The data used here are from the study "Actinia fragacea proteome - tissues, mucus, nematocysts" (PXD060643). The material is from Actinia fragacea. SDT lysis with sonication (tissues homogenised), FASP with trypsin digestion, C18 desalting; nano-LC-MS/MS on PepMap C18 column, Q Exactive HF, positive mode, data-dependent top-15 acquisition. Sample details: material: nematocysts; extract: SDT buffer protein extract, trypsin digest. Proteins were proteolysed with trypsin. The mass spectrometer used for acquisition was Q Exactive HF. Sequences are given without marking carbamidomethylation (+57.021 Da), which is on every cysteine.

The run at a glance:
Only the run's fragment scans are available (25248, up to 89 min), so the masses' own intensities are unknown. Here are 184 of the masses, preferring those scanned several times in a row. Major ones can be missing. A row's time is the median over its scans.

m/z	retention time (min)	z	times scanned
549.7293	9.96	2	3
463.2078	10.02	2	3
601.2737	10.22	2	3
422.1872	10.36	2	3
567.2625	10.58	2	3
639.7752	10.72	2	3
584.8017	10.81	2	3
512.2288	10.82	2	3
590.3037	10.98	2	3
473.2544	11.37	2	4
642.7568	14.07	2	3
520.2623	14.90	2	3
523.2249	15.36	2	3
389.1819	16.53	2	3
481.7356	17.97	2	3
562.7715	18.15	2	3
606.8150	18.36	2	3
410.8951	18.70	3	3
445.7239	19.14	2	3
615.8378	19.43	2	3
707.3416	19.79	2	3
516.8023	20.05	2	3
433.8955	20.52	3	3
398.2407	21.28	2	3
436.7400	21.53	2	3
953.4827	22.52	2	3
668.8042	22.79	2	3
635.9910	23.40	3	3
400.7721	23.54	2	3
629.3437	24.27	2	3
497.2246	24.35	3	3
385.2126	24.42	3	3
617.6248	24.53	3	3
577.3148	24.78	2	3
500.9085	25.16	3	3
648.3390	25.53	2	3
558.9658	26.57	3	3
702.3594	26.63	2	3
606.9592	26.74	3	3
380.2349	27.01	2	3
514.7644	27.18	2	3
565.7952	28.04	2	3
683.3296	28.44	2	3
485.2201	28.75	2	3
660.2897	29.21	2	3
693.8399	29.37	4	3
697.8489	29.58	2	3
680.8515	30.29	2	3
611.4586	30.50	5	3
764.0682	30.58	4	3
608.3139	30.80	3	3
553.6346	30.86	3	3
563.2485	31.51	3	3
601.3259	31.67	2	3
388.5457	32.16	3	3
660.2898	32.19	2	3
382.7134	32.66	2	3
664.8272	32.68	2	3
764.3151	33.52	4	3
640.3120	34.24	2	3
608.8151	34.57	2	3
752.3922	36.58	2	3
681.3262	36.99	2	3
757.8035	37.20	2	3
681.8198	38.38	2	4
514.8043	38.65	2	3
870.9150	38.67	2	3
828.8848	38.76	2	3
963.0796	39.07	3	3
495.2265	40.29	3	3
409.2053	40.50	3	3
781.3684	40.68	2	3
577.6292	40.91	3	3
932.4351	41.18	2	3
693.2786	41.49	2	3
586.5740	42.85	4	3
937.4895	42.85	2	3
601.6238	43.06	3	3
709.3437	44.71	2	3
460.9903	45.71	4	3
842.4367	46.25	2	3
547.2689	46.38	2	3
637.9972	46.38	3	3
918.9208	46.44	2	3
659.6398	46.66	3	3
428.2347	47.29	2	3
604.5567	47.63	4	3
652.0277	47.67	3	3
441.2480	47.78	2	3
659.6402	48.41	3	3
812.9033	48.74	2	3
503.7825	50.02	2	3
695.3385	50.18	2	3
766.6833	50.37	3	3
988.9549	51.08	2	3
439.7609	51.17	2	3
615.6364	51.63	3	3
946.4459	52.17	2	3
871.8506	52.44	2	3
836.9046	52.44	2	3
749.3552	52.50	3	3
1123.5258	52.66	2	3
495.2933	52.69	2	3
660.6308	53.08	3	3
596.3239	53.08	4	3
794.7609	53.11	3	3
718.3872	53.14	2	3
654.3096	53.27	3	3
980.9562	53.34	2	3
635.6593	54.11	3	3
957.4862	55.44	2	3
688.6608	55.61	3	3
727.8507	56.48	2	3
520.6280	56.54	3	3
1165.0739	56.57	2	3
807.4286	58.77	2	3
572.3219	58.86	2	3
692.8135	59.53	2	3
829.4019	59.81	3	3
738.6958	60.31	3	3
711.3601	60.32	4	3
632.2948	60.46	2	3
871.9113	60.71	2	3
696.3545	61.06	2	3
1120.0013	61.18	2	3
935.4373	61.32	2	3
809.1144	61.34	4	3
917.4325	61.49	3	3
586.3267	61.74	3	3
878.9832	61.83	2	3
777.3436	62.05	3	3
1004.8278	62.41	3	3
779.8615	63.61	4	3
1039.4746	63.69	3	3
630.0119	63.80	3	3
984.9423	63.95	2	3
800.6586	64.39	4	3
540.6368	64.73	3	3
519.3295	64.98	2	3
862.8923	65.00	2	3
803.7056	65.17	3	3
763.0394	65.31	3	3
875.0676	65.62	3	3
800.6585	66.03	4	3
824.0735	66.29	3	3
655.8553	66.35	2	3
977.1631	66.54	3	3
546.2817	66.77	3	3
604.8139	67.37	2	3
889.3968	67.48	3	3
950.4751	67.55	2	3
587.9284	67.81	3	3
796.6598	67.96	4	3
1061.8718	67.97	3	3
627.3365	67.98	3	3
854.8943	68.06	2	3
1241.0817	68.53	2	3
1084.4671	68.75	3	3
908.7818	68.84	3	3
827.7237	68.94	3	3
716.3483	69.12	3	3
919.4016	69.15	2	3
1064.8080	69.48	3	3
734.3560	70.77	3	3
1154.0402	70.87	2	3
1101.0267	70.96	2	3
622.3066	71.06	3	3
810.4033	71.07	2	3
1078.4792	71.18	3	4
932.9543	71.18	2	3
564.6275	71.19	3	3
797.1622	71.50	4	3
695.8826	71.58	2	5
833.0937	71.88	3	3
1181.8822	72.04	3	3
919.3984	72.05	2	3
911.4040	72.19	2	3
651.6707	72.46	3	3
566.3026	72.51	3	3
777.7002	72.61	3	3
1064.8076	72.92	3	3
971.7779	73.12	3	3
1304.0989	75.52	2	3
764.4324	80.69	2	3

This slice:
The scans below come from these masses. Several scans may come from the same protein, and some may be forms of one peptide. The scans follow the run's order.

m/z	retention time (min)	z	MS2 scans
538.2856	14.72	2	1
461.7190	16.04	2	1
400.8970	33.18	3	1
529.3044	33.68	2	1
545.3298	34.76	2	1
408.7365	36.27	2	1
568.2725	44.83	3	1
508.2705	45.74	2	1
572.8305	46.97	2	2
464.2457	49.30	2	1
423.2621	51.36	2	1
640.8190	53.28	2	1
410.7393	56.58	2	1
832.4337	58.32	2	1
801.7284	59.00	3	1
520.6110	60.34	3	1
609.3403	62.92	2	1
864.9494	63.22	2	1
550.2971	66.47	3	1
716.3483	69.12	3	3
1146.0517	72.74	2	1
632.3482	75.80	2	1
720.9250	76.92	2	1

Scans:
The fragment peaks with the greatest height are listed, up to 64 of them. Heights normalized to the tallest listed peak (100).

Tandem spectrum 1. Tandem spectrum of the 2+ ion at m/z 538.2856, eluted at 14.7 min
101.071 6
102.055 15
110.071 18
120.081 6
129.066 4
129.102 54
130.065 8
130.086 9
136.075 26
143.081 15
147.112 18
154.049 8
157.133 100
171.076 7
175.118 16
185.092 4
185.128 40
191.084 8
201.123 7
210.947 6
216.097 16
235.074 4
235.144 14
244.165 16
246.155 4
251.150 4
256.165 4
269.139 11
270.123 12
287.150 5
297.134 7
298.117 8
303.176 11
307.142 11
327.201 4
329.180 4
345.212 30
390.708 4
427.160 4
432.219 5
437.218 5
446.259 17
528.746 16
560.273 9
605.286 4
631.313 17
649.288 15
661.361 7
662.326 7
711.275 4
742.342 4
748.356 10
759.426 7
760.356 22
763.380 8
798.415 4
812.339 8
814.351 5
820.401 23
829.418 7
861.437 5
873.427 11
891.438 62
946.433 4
Fragment ions:
* 157.13 = a(2)
* 891.44 = y(9)
* 129.10 = y(1)-H2O
* 185.13 = b(2)
* 345.21 = y(3)
* 820.40 = y(8)
* 147.11 = y(1)
* 446.26 = y(4)
* 873.43 = y(9)-H2O
* 130.09 = y(1)-NH3
* 763.38 = y(7)
* 101.07 = internal AG-CO
* 437.22 = y(9)-H2O(2+)
* 129.07 = internal AG
* 327.20 = y(3)-H2O
* 256.17 = b(3)
Candidate sequences:
  AIAGTTDTPTK - 99%
Source protein: Glycerol-3-phosphate dehydrogenase (LOC116306484, A0A6P8IZ12, Actinia tenebrosa)
Probable second peptide in the scan: QWEAQEQR/2 at m/z 537.75, with y(1) 175.12, y(2) 303.18, y(3) 432.22, y(4) 560.27, y(5) 631.31, y(6) 760.36, y(7) 946.43

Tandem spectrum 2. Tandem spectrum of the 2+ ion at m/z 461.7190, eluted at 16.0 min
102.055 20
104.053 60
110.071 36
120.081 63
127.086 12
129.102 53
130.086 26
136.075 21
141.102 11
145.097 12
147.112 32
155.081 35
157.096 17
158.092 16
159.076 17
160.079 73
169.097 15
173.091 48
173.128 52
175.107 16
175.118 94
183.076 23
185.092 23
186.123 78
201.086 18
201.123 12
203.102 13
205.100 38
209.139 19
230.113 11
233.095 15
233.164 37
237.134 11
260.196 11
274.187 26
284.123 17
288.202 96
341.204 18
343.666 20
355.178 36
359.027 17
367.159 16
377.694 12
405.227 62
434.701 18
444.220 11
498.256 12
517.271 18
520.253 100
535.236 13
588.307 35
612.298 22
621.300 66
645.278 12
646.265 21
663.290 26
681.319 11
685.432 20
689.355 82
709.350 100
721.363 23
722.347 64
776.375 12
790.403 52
Fragment ions:
* 520.25 = y(4)
* 175.12 = y(1)
* 621.30 = y(5)
* 722.35 = y(6)
* 405.23 = y(3)
* 104.05 = immonium M
* 173.09 = a(2)
* 274.19 = y(2)
* 183.08 = b(2)-H2O
* 102.06 = a(1)
* 201.09 = b(2)
* 284.12 = b(3)-H2O
* 158.09 = y(1)-NH3
Candidate sequences:
  EATTDMVR - 99%
Source protein: 26S proteasome non-ATPase regulatory subunit 1 (LOC116295565, A0A6P8I2Z3, Actinia tenebrosa)

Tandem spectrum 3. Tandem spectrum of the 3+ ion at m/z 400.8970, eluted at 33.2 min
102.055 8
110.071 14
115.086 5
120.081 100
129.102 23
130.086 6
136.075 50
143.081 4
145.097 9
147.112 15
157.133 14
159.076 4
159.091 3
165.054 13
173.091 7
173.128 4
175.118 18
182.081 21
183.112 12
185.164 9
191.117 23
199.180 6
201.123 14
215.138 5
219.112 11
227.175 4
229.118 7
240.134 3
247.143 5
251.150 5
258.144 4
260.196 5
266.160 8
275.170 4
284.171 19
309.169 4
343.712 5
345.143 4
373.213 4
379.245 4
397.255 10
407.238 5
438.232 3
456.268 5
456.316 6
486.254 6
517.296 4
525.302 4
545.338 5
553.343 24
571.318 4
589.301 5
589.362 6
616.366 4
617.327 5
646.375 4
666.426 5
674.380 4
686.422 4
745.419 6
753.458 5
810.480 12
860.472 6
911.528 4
Fragment ions:
* 120.08 = immonium F
* 553.34 = y(5)
* 191.12 = a(2)
* 129.10 = y(1)-H2O
* 284.17 = y(2)
* 147.11 = y(1)
* 110.07 = immonium H
* 201.12 = internal SL
* 810.48 = y(8)
* 183.11 = internal SL-H2O
* 219.11 = b(2)
* 397.26 = y(3)
* 145.10 = internal AT-CO
* 266.16 = y(2)-H2O
* 173.09 = internal AT
* 130.09 = y(1)-NH3
* 251.15 = internal IH
* 666.43 = y(6)
* 753.46 = y(7)
* 115.09 = internal AA-CO
* 407.24 = internal GVIH
* 456.27 = y(9)(2+)
* 143.08 = internal AA
* 911.53 = y(9)
* 258.14 = internal GSL
* 173.13 = internal SL-CO
* 379.25 = y(3)-H2O
* 159.08 = internal TG
* 240.13 = internal GSL-H2O
Candidate sequences:
  FAATGSLGVIHK - 99%
Source protein: 26S proteasome non-ATPase regulatory subunit 1 (LOC116295565, A0A6P8I2Z3, Actinia tenebrosa)

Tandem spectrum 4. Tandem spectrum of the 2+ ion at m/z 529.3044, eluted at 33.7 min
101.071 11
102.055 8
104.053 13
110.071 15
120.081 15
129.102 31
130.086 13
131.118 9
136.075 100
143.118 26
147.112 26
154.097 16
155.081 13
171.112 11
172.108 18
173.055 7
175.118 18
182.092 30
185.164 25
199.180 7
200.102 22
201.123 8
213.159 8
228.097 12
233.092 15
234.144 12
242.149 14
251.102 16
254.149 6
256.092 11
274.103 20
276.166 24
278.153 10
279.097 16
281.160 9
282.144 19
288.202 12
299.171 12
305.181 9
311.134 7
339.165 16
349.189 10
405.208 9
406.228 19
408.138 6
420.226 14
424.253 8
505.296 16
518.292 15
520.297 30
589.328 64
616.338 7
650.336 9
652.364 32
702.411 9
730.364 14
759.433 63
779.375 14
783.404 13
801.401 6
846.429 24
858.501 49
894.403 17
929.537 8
Fragment ions:
* 589.33 = y(5)
* 759.43 = y(7)
* 858.50 = y(8)
* 520.30 = precursor-H2O(2+)
* 182.09 = b(2)-H2O
* 276.17 = y(2)
* 200.10 = b(2)
* 282.14 = b(3)-NH3
* 175.12 = y(1)
* 172.11 = a(2)
* 339.17 = b(4)-NH3
* 518.29 = y(4)
* 242.15 = internal GIA
* 299.17 = b(3)
* 101.07 = a(1)
* 405.21 = y(3)
* 702.41 = y(6)
* 281.16 = b(3)-H2O
* 102.06 = immonium E
* 929.54 = y(9)
Candidate sequences:
  QAVGIAIETR - 99%
Source protein: 26S proteasome non-ATPase regulatory subunit 1 (LOC116295565, A0A6P8I2Z3, Actinia tenebrosa)
Probable second peptide in the scan: YDEMVAAMK/2 at m/z 529.24, with y(1) 147.11, y(2) 278.15, b(2) 279.10, y(3) 349.19, b(3) 408.14, y(4) 420.23, y(6) 650.34, y(7) 779.38, y(8) 894.40

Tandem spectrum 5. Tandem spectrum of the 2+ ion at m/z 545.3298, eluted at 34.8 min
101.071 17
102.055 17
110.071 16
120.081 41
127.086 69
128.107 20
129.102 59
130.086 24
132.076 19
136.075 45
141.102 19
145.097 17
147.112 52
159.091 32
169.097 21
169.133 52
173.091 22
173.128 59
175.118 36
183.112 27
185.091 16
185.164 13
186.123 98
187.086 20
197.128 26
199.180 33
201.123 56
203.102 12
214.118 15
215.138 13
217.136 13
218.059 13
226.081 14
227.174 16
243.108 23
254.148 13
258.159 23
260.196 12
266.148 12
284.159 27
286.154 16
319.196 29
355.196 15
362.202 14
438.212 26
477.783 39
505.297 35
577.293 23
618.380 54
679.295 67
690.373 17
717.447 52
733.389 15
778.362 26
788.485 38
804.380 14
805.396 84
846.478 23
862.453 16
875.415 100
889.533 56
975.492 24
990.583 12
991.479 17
Fragment ions:
* 129.10 = y(1)-H2O
* 173.13 = a(2)
* 201.12 = b(2)
* 889.53 = y(9)
* 618.38 = y(6)
* 717.45 = y(7)
* 147.11 = y(1)
* 788.49 = y(8)
* 505.30 = y(5)
* 319.20 = y(3)
* 284.16 = b(3)-H2O
* 183.11 = b(2)-H2O
* 130.09 = y(1)-NH3
* 355.20 = b(4)-H2O
* 990.58 = y(10)
Candidate sequences:
  VTTAVLSVTAK - 99%
Source protein: 26S proteasome non-ATPase regulatory subunit 1 (LOC116295565, A0A6P8I2Z3, Actinia tenebrosa)

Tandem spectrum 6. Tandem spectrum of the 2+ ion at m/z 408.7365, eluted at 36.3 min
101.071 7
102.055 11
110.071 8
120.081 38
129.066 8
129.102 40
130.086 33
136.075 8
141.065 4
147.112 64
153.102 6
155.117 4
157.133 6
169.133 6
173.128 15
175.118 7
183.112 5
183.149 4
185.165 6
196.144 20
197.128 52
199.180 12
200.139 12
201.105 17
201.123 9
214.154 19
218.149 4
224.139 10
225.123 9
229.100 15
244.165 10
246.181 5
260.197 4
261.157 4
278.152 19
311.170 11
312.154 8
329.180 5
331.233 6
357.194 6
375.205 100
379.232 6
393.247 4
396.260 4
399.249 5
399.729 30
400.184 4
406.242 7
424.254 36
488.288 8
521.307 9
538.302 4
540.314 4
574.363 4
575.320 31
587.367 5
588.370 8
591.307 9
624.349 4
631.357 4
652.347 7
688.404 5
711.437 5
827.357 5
Fragment ions:
* 375.21 = y(3)
* 147.11 = y(1)
* 129.10 = y(1)-H2O
* 424.25 = b(4)-H2O
* 130.09 = y(1)-NH3
* 575.32 = y(5)
* 399.73 = precursor-H2O(2+)
* 214.15 = a(2)
* 278.15 = y(2)
* 201.11 = internal PM-CO
* 229.10 = internal PM
* 173.13 = internal LS-CO
* 311.17 = b(3)-H2O
* 224.14 = b(2)-H2O
* 225.12 = b(2)-NH3
* 521.31 = b(5)-H2O
* 201.12 = internal LS
* 312.15 = b(3)-NH3
* 488.29 = y(4)
* 101.07 = a(1)
* 652.35 = b(6)-H2O
* 357.19 = y(3)-H2O
* 329.18 = b(3)
* 688.40 = y(6)
* 183.11 = internal LS-H2O
Candidate sequences:
  QLSLPMK - 99%
Source protein: Vitellogenin-1-like isoform X1 (LOC116292966, A0A6P8HU09, Actinia tenebrosa)

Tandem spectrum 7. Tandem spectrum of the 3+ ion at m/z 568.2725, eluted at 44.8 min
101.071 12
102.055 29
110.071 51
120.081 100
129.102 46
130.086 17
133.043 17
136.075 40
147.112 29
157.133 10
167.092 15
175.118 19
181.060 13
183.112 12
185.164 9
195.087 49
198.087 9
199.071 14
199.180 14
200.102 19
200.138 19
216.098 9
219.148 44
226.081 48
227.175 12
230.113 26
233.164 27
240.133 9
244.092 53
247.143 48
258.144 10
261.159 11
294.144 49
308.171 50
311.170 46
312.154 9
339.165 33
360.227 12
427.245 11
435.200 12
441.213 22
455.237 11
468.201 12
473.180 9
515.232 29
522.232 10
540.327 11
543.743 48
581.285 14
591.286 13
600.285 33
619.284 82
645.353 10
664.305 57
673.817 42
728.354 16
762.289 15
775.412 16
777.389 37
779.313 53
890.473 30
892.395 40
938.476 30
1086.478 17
Fragment ions:
* 120.08 = immonium F
* 619.28 = y(5)
* 779.31 = y(6)
* 244.09 = b(2)
* 110.07 = immonium H
* 308.17 = internal LGH
* 195.09 = internal GH
* 226.08 = b(2)-H2O
* 543.74 = y(9)(2+)
* 129.10 = y(1)-H2O
* 673.82 = y(11)(2+)
* 892.40 = y(7)
* 339.17 = b(3)-H2O
* 600.29 = y(10)(2+)
* 102.06 = a(1)
* 147.11 = y(1)
* 515.23 = y(8)(2+)
* 233.16 = internal IF-CO
* 1086.48 = y(9)
* 130.09 = y(1)-NH3
* 133.04 = immonium C(cam)
* 167.09 = internal GH-CO
* 762.29 = y(6)-NH3
* 591.29 = b(10)(2+)
* 468.20 = internal GHLC
* 435.20 = y(3)
* 101.07 = immonium Q
* 455.24 = internal FLGH
* 261.16 = internal IF
* 258.14 = y(2)-NH3
* 522.23 = y(4)
* 216.10 = a(2)
* 473.18 = internal PSCQ
Candidate sequences:
  ENIFLGHLCPSCQK - 99%
Source protein: Vitellogenin-1-like isoform X1 (LOC116292966, A0A6P8HU09, Actinia tenebrosa)

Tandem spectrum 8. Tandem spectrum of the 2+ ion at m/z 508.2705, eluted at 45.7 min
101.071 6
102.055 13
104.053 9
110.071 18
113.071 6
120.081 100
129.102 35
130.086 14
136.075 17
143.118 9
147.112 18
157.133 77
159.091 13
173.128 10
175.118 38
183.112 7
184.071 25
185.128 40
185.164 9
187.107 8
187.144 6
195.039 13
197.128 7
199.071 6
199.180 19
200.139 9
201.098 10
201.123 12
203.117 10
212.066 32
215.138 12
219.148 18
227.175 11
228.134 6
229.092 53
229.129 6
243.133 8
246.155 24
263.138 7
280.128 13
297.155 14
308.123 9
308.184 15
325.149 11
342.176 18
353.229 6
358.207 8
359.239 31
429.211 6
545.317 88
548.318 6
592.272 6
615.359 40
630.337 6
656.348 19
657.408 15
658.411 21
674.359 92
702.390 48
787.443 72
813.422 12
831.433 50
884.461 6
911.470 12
Fragment ions:
* 674.36 = y(5)
* 545.32 = y(4)
* 787.44 = y(6)
* 229.09 = b(2)
* 175.12 = y(1)
* 212.07 = b(2)-NH3
* 359.24 = y(3)
* 246.16 = y(2)
* 656.35 = y(5)-H2O
* 342.18 = b(3)
* 159.09 = immonium W
* 102.06 = immonium E
* 325.15 = b(3)-NH3
* 201.10 = a(2)
* 429.21 = internal LEW
* 229.13 = y(2)-NH3
* 884.46 = y(7)-NH3
Candidate sequences:
  NNLEWLAR - 99%
Source protein: 26S proteasome non-ATPase regulatory subunit 1 (LOC116295565, A0A6P8I2Z3, Actinia tenebrosa)

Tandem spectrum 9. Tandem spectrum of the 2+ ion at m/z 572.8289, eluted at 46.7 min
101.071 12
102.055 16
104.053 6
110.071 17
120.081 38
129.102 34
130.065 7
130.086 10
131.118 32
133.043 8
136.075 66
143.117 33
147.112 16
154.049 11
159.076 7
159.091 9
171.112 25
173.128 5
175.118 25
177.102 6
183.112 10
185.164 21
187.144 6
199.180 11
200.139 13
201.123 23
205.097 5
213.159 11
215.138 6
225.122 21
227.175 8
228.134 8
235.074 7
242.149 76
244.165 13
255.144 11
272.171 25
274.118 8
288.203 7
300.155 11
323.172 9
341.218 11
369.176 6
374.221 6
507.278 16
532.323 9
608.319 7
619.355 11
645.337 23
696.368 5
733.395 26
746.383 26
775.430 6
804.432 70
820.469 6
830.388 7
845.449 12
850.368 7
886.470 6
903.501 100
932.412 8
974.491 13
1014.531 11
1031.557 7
Fragment ions:
* 903.50 = y(8)
* 242.15 = b(2)
* 804.43 = y(7)
* 120.08 = immonium F
* 143.12 = internal VA-CO
* 733.40 = y(6)
* 272.17 = y(2)
* 171.11 = internal VA
* 175.12 = y(1)
* 225.12 = b(2)-NH3
* 507.28 = y(9)-H2O(2+)
* 200.14 = internal QV-CO
* 101.07 = immonium Q
* 255.14 = y(2)-NH3
* 341.22 = b(3)
* 619.36 = y(5)
* 1014.53 = y(9)-NH3
* 532.32 = y(4)
* 228.13 = internal QV
* 1031.56 = y(9)
* 886.47 = y(8)-NH3
Candidate sequences:
  IQVANSFIPR - 99%
Source protein: Vitellogenin-1-like isoform X1 (LOC116292966, A0A6P8HU09, Actinia tenebrosa)

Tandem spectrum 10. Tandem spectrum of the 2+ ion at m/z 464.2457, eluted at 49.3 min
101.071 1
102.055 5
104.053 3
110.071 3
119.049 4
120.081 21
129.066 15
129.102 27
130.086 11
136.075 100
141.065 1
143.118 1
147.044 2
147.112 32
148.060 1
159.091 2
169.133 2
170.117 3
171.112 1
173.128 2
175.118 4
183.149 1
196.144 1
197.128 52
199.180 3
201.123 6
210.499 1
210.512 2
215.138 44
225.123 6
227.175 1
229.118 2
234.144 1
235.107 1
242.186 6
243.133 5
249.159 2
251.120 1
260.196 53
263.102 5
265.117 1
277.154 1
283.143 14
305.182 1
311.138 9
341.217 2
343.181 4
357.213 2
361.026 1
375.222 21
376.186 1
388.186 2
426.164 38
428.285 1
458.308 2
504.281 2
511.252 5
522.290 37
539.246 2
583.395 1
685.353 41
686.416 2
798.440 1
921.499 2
Fragment ions:
* 136.08 = immonium Y
* 260.20 = y(2)
* 215.14 = a(2)
* 685.35 = y(5)
* 426.16 = internal YFD
* 522.29 = y(4)
* 147.11 = y(1)
* 129.10 = y(1)-H2O
* 375.22 = y(3)
* 120.08 = immonium F
* 283.14 = internal YF-CO
* 130.09 = y(1)-NH3
* 311.14 = internal YF
* 201.12 = internal DI-CO
* 242.19 = y(2)-H2O
* 225.12 = b(2)-H2O
* 102.06 = a(1)
* 243.13 = b(2)
* 263.10 = internal FD
* 343.18 = y(5)(2+)
* 539.25 = internal IYFD
* 229.12 = internal DI
* 357.21 = y(3)-H2O
* 249.16 = internal IY-CO
* 388.19 = b(3)-H2O
* 504.28 = y(4)-H2O
* 376.19 = internal FDI
* 277.15 = internal IY
* 235.11 = internal FD-CO
* 798.44 = y(6)
Candidate sequences:
  EIYFDIK - 99%
Source protein: Prostaglandin E synthase 3-like (LOC116299501, A0A6P8IA38, Actinia tenebrosa)

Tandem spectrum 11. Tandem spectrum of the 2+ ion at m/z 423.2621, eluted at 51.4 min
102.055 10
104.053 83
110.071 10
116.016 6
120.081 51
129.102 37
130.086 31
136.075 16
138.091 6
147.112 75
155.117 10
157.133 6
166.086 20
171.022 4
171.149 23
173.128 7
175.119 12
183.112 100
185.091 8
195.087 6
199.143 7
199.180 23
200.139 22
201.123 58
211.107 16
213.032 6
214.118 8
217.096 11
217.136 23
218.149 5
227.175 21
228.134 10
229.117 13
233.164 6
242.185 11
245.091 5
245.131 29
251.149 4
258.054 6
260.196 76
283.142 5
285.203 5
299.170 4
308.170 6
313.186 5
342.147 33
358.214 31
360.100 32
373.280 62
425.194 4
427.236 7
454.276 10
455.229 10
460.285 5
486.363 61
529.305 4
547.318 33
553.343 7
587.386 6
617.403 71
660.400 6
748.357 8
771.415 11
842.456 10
Fragment ions:
* 104.05 = immonium M
* 260.20 = y(2)
* 147.11 = y(1)
* 617.40 = y(5)
* 373.28 = y(3)
* 486.36 = y(4)
* 201.12 = a(2)
* 129.10 = y(1)-H2O
* 342.15 = b(3)-H2O
* 358.21 = internal MLL
* 130.09 = y(1)-NH3
* 245.13 = internal ML
* 199.18 = internal LL-CO
* 217.14 = internal ML-CO
* 227.18 = internal LL
* 211.11 = b(2)-H2O
* 229.12 = b(2)
* 242.19 = y(2)-H2O
* 102.06 = a(1)
* 455.23 = b(4)-H2O
Candidate sequences:
  EVMLLLK - 98%
Source protein: Vitellogenin-1-like isoform X1 (LOC116292966, A0A6P8HU09, Actinia tenebrosa)

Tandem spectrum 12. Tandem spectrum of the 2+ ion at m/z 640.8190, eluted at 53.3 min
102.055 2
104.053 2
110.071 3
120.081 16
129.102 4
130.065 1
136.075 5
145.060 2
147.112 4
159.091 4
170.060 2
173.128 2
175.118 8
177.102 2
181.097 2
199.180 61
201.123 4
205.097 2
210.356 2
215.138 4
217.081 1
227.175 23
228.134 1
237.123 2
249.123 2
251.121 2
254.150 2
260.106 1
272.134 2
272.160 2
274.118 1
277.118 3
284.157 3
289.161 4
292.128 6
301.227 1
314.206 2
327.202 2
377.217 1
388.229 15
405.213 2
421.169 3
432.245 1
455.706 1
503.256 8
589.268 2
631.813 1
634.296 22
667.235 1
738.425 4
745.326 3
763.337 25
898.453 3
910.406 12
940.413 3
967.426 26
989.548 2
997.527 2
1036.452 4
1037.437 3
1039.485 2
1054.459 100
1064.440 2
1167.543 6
Fragment ions:
* 1054.46 = y(9)
* 199.18 = a(2)
* 967.43 = y(8)
* 763.34 = y(6)
* 227.18 = b(2)
* 634.30 = y(5)
* 120.08 = immonium F
* 388.23 = y(3)
* 910.41 = y(7)
* 175.12 = y(1)
* 503.26 = y(4)
* 1167.54 = y(10)
* 292.13 = internal SGF
* 1036.45 = y(9)-H2O
* 289.16 = y(2)
* 201.12 = internal LS
* 745.33 = y(6)-H2O
* 1037.44 = y(9)-NH3
* 277.12 = internal FE
* 421.17 = internal SGFE
* 102.06 = immonium E
* 314.21 = b(3)
* 173.13 = internal LS-CO
* 177.10 = internal GF-CO
* 405.21 = internal LSGF
* 249.12 = internal FE-CO
* 104.05 = immonium M
* 205.10 = internal GF
* 272.13 = y(2)-NH3
* 145.06 = internal SG
* 455.71 = y(7)(2+)
* 274.12 = internal SGF-H2O
* 631.81 = precursor-H2O(2+)
Candidate sequences:
  LLSGFEMDVNR - 99%
Source protein: Vitellogenin-1-like isoform X1 (LOC116292966, A0A6P8HU09, Actinia tenebrosa)

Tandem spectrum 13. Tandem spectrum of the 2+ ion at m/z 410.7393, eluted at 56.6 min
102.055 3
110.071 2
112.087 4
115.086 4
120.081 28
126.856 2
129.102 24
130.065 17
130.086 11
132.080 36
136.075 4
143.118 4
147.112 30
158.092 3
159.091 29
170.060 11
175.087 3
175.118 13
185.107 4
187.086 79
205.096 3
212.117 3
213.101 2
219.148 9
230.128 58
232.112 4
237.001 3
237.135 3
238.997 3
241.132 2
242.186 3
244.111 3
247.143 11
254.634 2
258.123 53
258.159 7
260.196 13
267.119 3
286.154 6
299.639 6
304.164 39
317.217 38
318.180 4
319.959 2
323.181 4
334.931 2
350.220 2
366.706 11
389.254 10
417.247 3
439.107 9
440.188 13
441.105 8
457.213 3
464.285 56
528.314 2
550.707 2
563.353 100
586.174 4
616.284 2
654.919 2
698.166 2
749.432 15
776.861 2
Fragment ions:
* 563.35 = y(5)
* 230.13 = a(2)
* 464.29 = y(4)
* 258.12 = b(2)
* 304.16 = internal VFG
* 317.22 = y(3)
* 147.11 = y(1)
* 159.09 = immonium W
* 120.08 = immonium F
* 129.10 = y(1)-H2O
* 749.43 = y(6)
* 260.20 = y(2)
* 247.14 = internal VF
* 366.71 = y(6)-NH3(2+)
* 130.09 = y(1)-NH3
* 219.15 = internal VF-CO
* 258.16 = internal WV-CO
* 286.15 = internal WV
* 318.18 = internal FGL
* 417.25 = internal VFGL
* 242.19 = y(2)-H2O
* 205.10 = internal FG
Candidate sequences:
  AWVFGLK - 99%
Source protein: Phosphoinositide phospholipase C (LOC116307970, A0A6P8JC04, Actinia tenebrosa)

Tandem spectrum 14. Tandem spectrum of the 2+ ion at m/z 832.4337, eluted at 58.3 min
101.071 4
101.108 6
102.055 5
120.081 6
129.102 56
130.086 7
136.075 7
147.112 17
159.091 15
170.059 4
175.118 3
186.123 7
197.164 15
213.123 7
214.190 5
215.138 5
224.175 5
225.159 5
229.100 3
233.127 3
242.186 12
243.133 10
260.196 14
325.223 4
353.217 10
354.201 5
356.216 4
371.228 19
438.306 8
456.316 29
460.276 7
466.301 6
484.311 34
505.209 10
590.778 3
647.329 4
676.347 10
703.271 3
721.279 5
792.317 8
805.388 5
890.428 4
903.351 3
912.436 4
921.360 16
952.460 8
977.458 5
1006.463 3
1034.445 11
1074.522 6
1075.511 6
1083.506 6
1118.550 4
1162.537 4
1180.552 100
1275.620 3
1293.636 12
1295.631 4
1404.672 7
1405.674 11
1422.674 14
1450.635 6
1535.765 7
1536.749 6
Fragment ions: no ion series assigned
Candidate sequences: unknown

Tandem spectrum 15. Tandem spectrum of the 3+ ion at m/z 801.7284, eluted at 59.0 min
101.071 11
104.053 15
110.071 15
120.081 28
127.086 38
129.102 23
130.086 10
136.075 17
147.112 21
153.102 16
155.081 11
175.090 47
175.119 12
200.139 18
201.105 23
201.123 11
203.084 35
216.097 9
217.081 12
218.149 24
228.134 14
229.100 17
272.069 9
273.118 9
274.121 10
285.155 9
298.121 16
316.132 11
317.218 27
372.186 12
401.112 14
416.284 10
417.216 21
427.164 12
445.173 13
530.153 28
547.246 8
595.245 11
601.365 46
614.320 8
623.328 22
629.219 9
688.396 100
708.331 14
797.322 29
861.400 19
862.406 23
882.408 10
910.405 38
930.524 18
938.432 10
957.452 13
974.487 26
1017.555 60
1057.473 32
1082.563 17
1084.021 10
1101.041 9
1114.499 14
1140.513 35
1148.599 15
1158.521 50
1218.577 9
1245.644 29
Fragment ions:
* 688.40 = y(7)
* 1017.56 = y(10)
* 1158.52 = b(10)
* 175.09 = a(2)
* 601.37 = y(6)
* 910.41 = b(8)
* 203.08 = b(2)
* 1140.51 = b(10)-H2O
* 1057.47 = b(9)
* 1245.64 = y(12)
* 120.08 = immonium F
* 317.22 = y(3)
* 218.15 = y(2)
* 129.10 = y(1)-H2O
* 201.11 = internal PM-CO
* 623.33 = y(12)(2+)
* 147.11 = y(1)
* 200.14 = y(2)-H2O
* 930.52 = y(9)
* 229.10 = internal PM
* 298.12 = internal PMS-H2O
* 1148.60 = y(11)
* 104.05 = immonium M
* 110.07 = immonium H
* 228.13 = internal QV
* 445.17 = internal PMSE
* 217.08 = internal SE
* 372.19 = internal SGQV
* 201.12 = y(2)-NH3
* 316.13 = internal PMS
* 101.07 = immonium Q
* 274.12 = b(3)
* 416.28 = y(4)
* 882.41 = a(8)
* 130.09 = y(1)-NH3
* 273.12 = internal SGQ
* 1101.04 = y(20)(2+)
* 285.16 = internal GQV
* 614.32 = y(12)-H2O(2+)
Candidate sequences:
  AMAE[Methyl]EQHVFTPMSELSGQVVAK - 35%
  AMAEE[Methyl]QHVFTPMSELSGQVVAK - 35%
Source protein: Vitellogenin-1-like isoform X1 (LOC116292966, A0A6P8HU09, Actinia tenebrosa), if the peptide is right

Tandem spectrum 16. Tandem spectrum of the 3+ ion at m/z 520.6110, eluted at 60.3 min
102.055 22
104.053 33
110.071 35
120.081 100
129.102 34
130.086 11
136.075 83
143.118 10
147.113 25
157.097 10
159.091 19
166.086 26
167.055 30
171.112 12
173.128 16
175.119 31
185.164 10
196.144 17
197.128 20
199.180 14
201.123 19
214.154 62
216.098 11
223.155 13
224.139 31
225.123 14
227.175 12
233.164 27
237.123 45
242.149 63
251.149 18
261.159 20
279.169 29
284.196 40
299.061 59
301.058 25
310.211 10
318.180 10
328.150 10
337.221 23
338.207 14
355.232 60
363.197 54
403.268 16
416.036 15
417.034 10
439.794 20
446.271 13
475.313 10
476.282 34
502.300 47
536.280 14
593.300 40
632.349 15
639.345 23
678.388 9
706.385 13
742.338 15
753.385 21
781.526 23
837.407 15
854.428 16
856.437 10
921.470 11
Fragment ions:
* 136.08 = immonium Y
* 363.20 = y(3)
* 284.20 = internal LGI
* 593.30 = b(6)
* 110.07 = immonium H
* 476.28 = y(4)
* 175.12 = y(1)
* 639.35 = y(5)
* 753.39 = y(6)
* 251.15 = b(2)
* 854.43 = y(7)
* 837.41 = y(7)-NH3
* 536.28 = b(5)
* 706.39 = b(7)
* 223.16 = a(2)
* 921.47 = b(9)
* 678.39 = a(7)
Candidate sequences:
  HLGIDGLTNYLTSR - 99%
Source protein: Phosphoinositide phospholipase C (LOC116307970, A0A6P8JC04, Actinia tenebrosa)

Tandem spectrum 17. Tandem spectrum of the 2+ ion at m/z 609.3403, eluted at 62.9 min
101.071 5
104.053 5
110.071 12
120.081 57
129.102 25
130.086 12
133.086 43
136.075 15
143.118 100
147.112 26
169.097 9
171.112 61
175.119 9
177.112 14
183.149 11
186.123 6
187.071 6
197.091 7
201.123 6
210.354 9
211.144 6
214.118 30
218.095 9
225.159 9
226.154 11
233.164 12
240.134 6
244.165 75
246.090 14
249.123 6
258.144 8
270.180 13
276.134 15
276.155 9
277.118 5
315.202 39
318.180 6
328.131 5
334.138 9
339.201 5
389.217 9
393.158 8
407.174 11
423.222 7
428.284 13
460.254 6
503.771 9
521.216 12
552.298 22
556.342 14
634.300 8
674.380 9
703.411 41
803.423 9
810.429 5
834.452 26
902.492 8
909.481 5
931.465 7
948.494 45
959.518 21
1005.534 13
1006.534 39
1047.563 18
Fragment ions:
* 143.12 = a(2)
* 244.17 = y(2)
* 171.11 = b(2)
* 120.08 = immonium F
* 948.49 = y(8)
* 703.41 = y(6)
* 315.20 = y(3)
* 214.12 = internal VN
* 834.45 = y(7)
* 147.11 = y(1)
* 129.10 = y(1)-H2O
* 1047.56 = y(9)
* 276.13 = internal FQ
* 556.34 = y(5)
* 246.09 = internal NM
* 428.28 = y(4)
* 270.18 = b(3)
* 130.09 = y(1)-NH3
* 521.22 = internal NMFQ
* 226.15 = y(2)-H2O
* 407.17 = internal MFQ
* 389.22 = internal FQI
* 169.10 = internal AP
* 218.10 = internal NM-CO
* 393.16 = internal NMF
* 931.47 = y(8)-NH3
* 186.12 = internal VN-CO
* 460.25 = internal FQIA
* 101.07 = immonium Q
* 104.05 = immonium M
Candidate sequences:
  GIVNMFQIAPK - 99%
Source protein: Vitellogenin-1-like isoform X1 (LOC116292966, A0A6P8HU09, Actinia tenebrosa)

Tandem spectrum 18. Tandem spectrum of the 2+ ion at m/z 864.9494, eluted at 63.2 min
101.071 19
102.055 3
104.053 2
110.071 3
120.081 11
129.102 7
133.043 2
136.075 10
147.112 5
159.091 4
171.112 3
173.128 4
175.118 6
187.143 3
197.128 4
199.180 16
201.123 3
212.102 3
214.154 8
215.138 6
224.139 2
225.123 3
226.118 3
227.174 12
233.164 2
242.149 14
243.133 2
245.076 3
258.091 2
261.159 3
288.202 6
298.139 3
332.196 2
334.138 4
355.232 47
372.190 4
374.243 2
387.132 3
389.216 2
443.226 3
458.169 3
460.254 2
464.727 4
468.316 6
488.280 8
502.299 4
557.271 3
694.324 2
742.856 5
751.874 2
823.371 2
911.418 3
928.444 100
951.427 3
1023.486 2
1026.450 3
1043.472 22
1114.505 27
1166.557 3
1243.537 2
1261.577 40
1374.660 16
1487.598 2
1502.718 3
Fragment ions:
* 928.44 = y(8)
* 355.23 = b(3)
* 1261.58 = y(11)
* 1114.51 = y(10)
* 1043.47 = y(9)
* 101.07 = immonium Q
* 199.18 = a(2)
* 1374.66 = y(12)
* 242.15 = internal IQ
* 227.17 = b(2)
* 120.08 = immonium F
* 214.15 = internal IQ-CO
* 488.28 = y(4)
* 215.14 = internal EL-CO
* 468.32 = b(4)
* 288.20 = y(2)
* 175.12 = y(1)
* 742.86 = y(13)-H2O(2+)
* 464.73 = y(8)(2+)
* 334.14 = internal FAD
* 502.30 = internal IQIF
* 911.42 = y(8)-NH3
* 261.16 = internal IF
* 102.06 = immonium E
* 1502.72 = y(13)
* 212.10 = internal PN
* 225.12 = internal EL-H2O
* 1026.45 = y(9)-NH3
* 460.25 = internal QIFA
* 243.13 = internal EL
* 332.20 = internal IFA
* 389.22 = internal QIF
* 233.16 = internal IF-CO
Candidate sequences:
  LIQIFADPNNDAELR - 99%
Source protein: Vitellogenin-1-like isoform X1 (LOC116292966, A0A6P8HU09, Actinia tenebrosa)

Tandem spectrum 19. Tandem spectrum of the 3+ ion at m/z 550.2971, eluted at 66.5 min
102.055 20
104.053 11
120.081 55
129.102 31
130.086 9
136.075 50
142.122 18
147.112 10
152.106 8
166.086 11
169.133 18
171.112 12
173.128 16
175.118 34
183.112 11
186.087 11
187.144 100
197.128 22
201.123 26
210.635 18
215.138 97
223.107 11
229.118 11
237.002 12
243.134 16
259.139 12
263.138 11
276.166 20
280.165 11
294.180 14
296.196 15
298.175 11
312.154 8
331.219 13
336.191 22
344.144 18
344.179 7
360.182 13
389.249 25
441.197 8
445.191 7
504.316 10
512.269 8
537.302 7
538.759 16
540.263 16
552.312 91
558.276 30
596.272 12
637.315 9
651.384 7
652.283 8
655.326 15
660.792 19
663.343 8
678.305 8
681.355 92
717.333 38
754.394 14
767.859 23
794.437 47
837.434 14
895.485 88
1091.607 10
Fragment ions:
* 187.14 = a(2)
* 215.14 = b(2)
* 681.36 = y(5)
* 552.31 = y(4)
* 895.49 = y(7)
* 136.08 = immonium Y
* 794.44 = y(6)
* 175.12 = y(1)
* 558.28 = b(5)
* 201.12 = internal TV
* 389.25 = y(3)
* 197.13 = b(2)-H2O
* 102.06 = immonium E
* 276.17 = y(2)
* 344.14 = internal VED
* 173.13 = internal TV-CO
* 540.26 = b(5)-H2O
* 243.13 = internal LE
* 655.33 = b(6)
* 296.20 = b(3)-H2O
* 754.39 = b(7)
* 837.43 = b(8)-H2O
* 259.14 = y(2)-NH3
* 229.12 = internal VE
* 280.17 = internal PVT-H2O
* 183.11 = internal TV-H2O
* 298.18 = internal PVT
* 1091.61 = y(9)
* 637.32 = b(6)-H2O
* 663.34 = y(5)-H2O
* 441.20 = internal VEDP
* 312.15 = internal DPV
* 537.30 = y(9)-H2O(2+)
* 445.19 = internal TVED
* 344.18 = internal TLE
Candidate sequences:
  LTVEDPVTLEYITR - 99%
Source protein: Proteasome subunit alpha type (LOC116288513, A0A6P8HEY4, Actinia tenebrosa)

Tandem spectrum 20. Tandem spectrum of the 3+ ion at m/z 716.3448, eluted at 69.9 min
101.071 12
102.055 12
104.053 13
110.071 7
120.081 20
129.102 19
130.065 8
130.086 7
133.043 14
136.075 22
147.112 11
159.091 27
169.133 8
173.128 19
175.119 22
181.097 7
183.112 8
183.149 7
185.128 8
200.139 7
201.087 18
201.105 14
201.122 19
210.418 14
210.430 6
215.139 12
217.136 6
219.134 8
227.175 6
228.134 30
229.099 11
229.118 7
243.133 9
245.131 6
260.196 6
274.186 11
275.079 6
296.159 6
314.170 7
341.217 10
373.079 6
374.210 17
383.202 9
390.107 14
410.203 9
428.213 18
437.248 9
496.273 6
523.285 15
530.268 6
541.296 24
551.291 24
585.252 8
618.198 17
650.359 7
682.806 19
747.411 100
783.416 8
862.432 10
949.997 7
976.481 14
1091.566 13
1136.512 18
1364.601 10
Fragment ions:
* 747.41 = y(6)
* 228.13 = internal IN
* 551.29 = y(4)
* 541.30 = b(5)
* 136.08 = immonium Y
* 175.12 = y(1)
* 682.81 = y(11)(2+)
* 428.21 = b(4)
* 1136.51 = y(9)
* 201.09 = b(2)
* 374.21 = y(6)(2+)
* 618.20 = internal PMCND
* 523.29 = b(5)-H2O
* 390.11 = internal CND
* 133.04 = immonium C(cam)
* 976.48 = y(8)
* 201.11 = internal PM-CO
* 104.05 = immonium M
* 102.06 = a(1)
* 215.14 = internal IE-CO
* 229.10 = internal PM
* 274.19 = y(2)
* 862.43 = y(7)
* 341.22 = internal INL
* 1364.60 = y(11)
* 410.20 = b(4)-H2O
* 243.13 = internal IE
* 437.25 = y(3)
* 783.42 = b(7)
* 185.13 = internal AI
* 200.14 = internal IN-CO
* 314.17 = b(3)
* 650.36 = y(5)
* 227.18 = internal LI
* 275.08 = internal CN
* 296.16 = b(3)-H2O
Candidate sequences:
  EAINLIEPMCNDPVNYVR - 99%
Source protein: 26S proteasome non-ATPase regulatory subunit 1 (LOC116295565, A0A6P8I2Z3, Actinia tenebrosa)

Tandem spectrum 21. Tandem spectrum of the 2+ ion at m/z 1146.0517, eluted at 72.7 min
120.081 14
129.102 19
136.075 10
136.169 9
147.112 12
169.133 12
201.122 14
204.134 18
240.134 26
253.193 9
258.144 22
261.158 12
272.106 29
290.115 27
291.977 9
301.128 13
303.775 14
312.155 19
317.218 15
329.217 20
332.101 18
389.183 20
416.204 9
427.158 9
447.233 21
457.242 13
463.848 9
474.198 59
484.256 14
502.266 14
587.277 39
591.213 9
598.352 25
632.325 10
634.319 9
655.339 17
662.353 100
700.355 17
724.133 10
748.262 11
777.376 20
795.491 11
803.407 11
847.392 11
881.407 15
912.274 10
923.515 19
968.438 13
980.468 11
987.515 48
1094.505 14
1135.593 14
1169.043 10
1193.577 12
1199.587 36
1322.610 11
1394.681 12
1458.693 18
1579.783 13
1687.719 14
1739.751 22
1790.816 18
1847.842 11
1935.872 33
Fragment ions: no ion series assigned
Candidate sequences: none found

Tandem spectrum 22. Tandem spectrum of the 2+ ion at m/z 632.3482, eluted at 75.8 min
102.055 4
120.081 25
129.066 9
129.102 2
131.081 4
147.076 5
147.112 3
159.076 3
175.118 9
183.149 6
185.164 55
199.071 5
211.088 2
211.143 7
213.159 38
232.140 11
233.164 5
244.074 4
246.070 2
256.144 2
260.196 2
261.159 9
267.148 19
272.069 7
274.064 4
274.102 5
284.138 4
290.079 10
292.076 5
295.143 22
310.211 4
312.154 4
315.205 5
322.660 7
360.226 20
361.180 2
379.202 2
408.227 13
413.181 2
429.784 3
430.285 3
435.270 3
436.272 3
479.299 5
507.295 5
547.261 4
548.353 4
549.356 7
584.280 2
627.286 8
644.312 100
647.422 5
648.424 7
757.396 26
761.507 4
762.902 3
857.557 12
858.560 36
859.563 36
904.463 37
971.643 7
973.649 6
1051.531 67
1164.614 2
Fragment ions:
* 644.31 = y(5)
* 1051.53 = y(8)
* 185.16 = a(2)
* 213.16 = b(2)
* 904.46 = y(7)
* 757.40 = y(6)
* 120.08 = immonium F
* 295.14 = internal FF
* 360.23 = b(3)
* 267.15 = internal FF-CO
* 408.23 = internal IFF
* 232.14 = y(2)
* 175.12 = y(1)
* 261.16 = internal IF
* 627.29 = y(5)-NH3
* 322.66 = y(5)(2+)
* 211.14 = internal LP
* 183.15 = internal LP-CO
* 507.30 = b(4)
* 233.16 = internal IF-CO
* 479.30 = a(4)
* 284.14 = internal PW
* 547.26 = y(4)
* 102.06 = immonium E
* 413.18 = internal PWE
* 256.14 = internal PW-CO
* 1164.61 = y(9)
* 361.18 = y(3)
* 379.20 = y(6)(2+)
Candidate sequences:
  VIFFLPWEGR - 99%
Source protein: Glycerol-3-phosphate dehydrogenase (LOC116306484, A0A6P8IZ12, Actinia tenebrosa)

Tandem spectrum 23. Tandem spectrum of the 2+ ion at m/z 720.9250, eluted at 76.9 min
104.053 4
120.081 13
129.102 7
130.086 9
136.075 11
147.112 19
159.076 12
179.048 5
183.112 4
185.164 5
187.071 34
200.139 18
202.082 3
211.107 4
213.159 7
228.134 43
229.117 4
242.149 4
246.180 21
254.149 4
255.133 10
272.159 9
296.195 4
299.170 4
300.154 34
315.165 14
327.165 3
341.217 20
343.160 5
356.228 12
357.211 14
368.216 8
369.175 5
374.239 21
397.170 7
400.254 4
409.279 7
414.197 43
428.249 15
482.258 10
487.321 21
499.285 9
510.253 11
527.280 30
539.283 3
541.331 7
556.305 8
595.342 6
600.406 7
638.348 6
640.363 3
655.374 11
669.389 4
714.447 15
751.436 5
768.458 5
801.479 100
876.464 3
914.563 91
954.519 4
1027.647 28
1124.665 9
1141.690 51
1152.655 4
Fragment ions:
* 801.48 = y(7)
* 914.56 = y(8)
* 1141.69 = y(10)
* 228.13 = internal IN
* 414.20 = b(4)
* 300.15 = b(3)
* 187.07 = b(2)
* 527.28 = b(5)
* 1027.65 = y(9)
* 246.18 = y(2)
* 374.24 = y(3)
* 487.32 = y(4)
* 341.22 = internal INL
* 147.11 = y(1)
* 200.14 = internal IN-CO
* 714.45 = y(6)
* 428.25 = internal NLIS
* 315.17 = internal ISN
* 357.21 = y(3)-NH3
* 159.08 = a(2)
* 356.23 = y(3)-H2O
* 510.25 = b(5)-NH3
* 130.09 = y(1)-NH3
* 1124.67 = y(10)-NH3
* 499.29 = a(5)
* 272.16 = a(3)
* 600.41 = y(5)
* 397.17 = b(4)-NH3
* 129.10 = y(1)-H2O
* 954.52 = b(9)
* 242.15 = internal LQ
* 299.17 = internal AIN
* 202.08 = internal SN
* 640.36 = b(6)
Candidate sequences:
  DAINLISNLLQVK - 99%
Source protein: protein kinase C (LOC116292709, A0A6P8HJA4, Actinia tenebrosa)

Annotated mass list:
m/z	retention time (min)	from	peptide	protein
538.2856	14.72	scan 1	AIAGTTDTPTK	Glycerol-3-phosphate dehydrogenase (A0A6P8IZ12)
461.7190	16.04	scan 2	EATTDMVR	26S proteasome non-ATPase regulatory subunit 1 (A0A6P8I2Z3)
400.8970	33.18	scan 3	FAATGSLGVIHK	26S proteasome non-ATPase regulatory subunit 1 (A0A6P8I2Z3)
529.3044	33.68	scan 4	QAVGIAIETR	26S proteasome non-ATPase regulatory subunit 1 (A0A6P8I2Z3)
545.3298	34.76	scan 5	VTTAVLSVTAK	26S proteasome non-ATPase regulatory subunit 1 (A0A6P8I2Z3)
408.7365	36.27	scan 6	QLSLPMK	Vitellogenin-1-like isoform X1 (A0A6P8HU09)
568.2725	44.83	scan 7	ENIFLGHLCPSCQK	Vitellogenin-1-like isoform X1 (A0A6P8HU09)
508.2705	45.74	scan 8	NNLEWLAR	26S proteasome non-ATPase regulatory subunit 1 (A0A6P8I2Z3)
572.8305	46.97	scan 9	IQVANSFIPR	Vitellogenin-1-like isoform X1 (A0A6P8HU09)
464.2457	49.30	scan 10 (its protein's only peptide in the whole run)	EIYFDIK	Prostaglandin E synthase 3-like (A0A6P8IA38) (rests on one peptide)
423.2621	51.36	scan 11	EVMLLLK	Vitellogenin-1-like isoform X1 (A0A6P8HU09)
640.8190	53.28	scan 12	LLSGFEMDVNR	Vitellogenin-1-like isoform X1 (A0A6P8HU09)
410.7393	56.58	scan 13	AWVFGLK	Phosphoinositide phospholipase C (A0A6P8JC04)
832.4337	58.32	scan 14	no label	-
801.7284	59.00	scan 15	AMAE[Methyl]EQHVFTPMSELSGQVVAK (only a guess)	Vitellogenin-1-like isoform X1 (A0A6P8HU09), if the peptide is right
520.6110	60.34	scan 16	HLGIDGLTNYLTSR	Phosphoinositide phospholipase C (A0A6P8JC04)
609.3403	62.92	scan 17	GIVNMFQIAPK	Vitellogenin-1-like isoform X1 (A0A6P8HU09)
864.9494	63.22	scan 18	LIQIFADPNNDAELR	Vitellogenin-1-like isoform X1 (A0A6P8HU09)
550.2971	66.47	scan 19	LTVEDPVTLEYITR	Proteasome subunit alpha type (A0A6P8HEY4)
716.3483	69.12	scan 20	EAINLIEPMCNDPVNYVR	26S proteasome non-ATPase regulatory subunit 1 (A0A6P8I2Z3)
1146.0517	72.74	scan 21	no label	-
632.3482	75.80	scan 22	VIFFLPWEGR	Glycerol-3-phosphate dehydrogenase (A0A6P8IZ12)
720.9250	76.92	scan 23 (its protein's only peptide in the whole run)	DAINLISNLLQVK	protein kinase C (A0A6P8HJA4) (rests on one peptide)

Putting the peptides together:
- Scans 1 and 22: 2 peptides of Glycerol-3-phosphate dehydrogenase (LOC116306484, A0A6P8IZ12, Actinia tenebrosa). These scans cover residues 341-361 of its 725 residues.
- Scans 2, 3, 4, 5, 8 and 20: 6 peptides of 26S proteasome non-ATPase regulatory subunit 1 (LOC116295565, A0A6P8I2Z3, Actinia tenebrosa). These scans cover residues 151-160, 401-408, 415-426, 480-487, 680-697 and 841-851 of its 1023 residues.
- Scans 6, 7, 9, 11, 12, 17 and 18: 7 peptides of Vitellogenin-1-like isoform X1 (LOC116292966, A0A6P8HU09, Actinia tenebrosa). These scans cover residues 132-142, 211-224, 408-414, 568-582, 675-695 and 1261-1267 of its 1458 residues. Scan 15 may belong here too.
- Scans 13 and 16: 2 peptides of Phosphoinositide phospholipase C (LOC116307970, A0A6P8JC04, Actinia tenebrosa). These scans cover residues 120-126 and 270-283 of its 827 residues.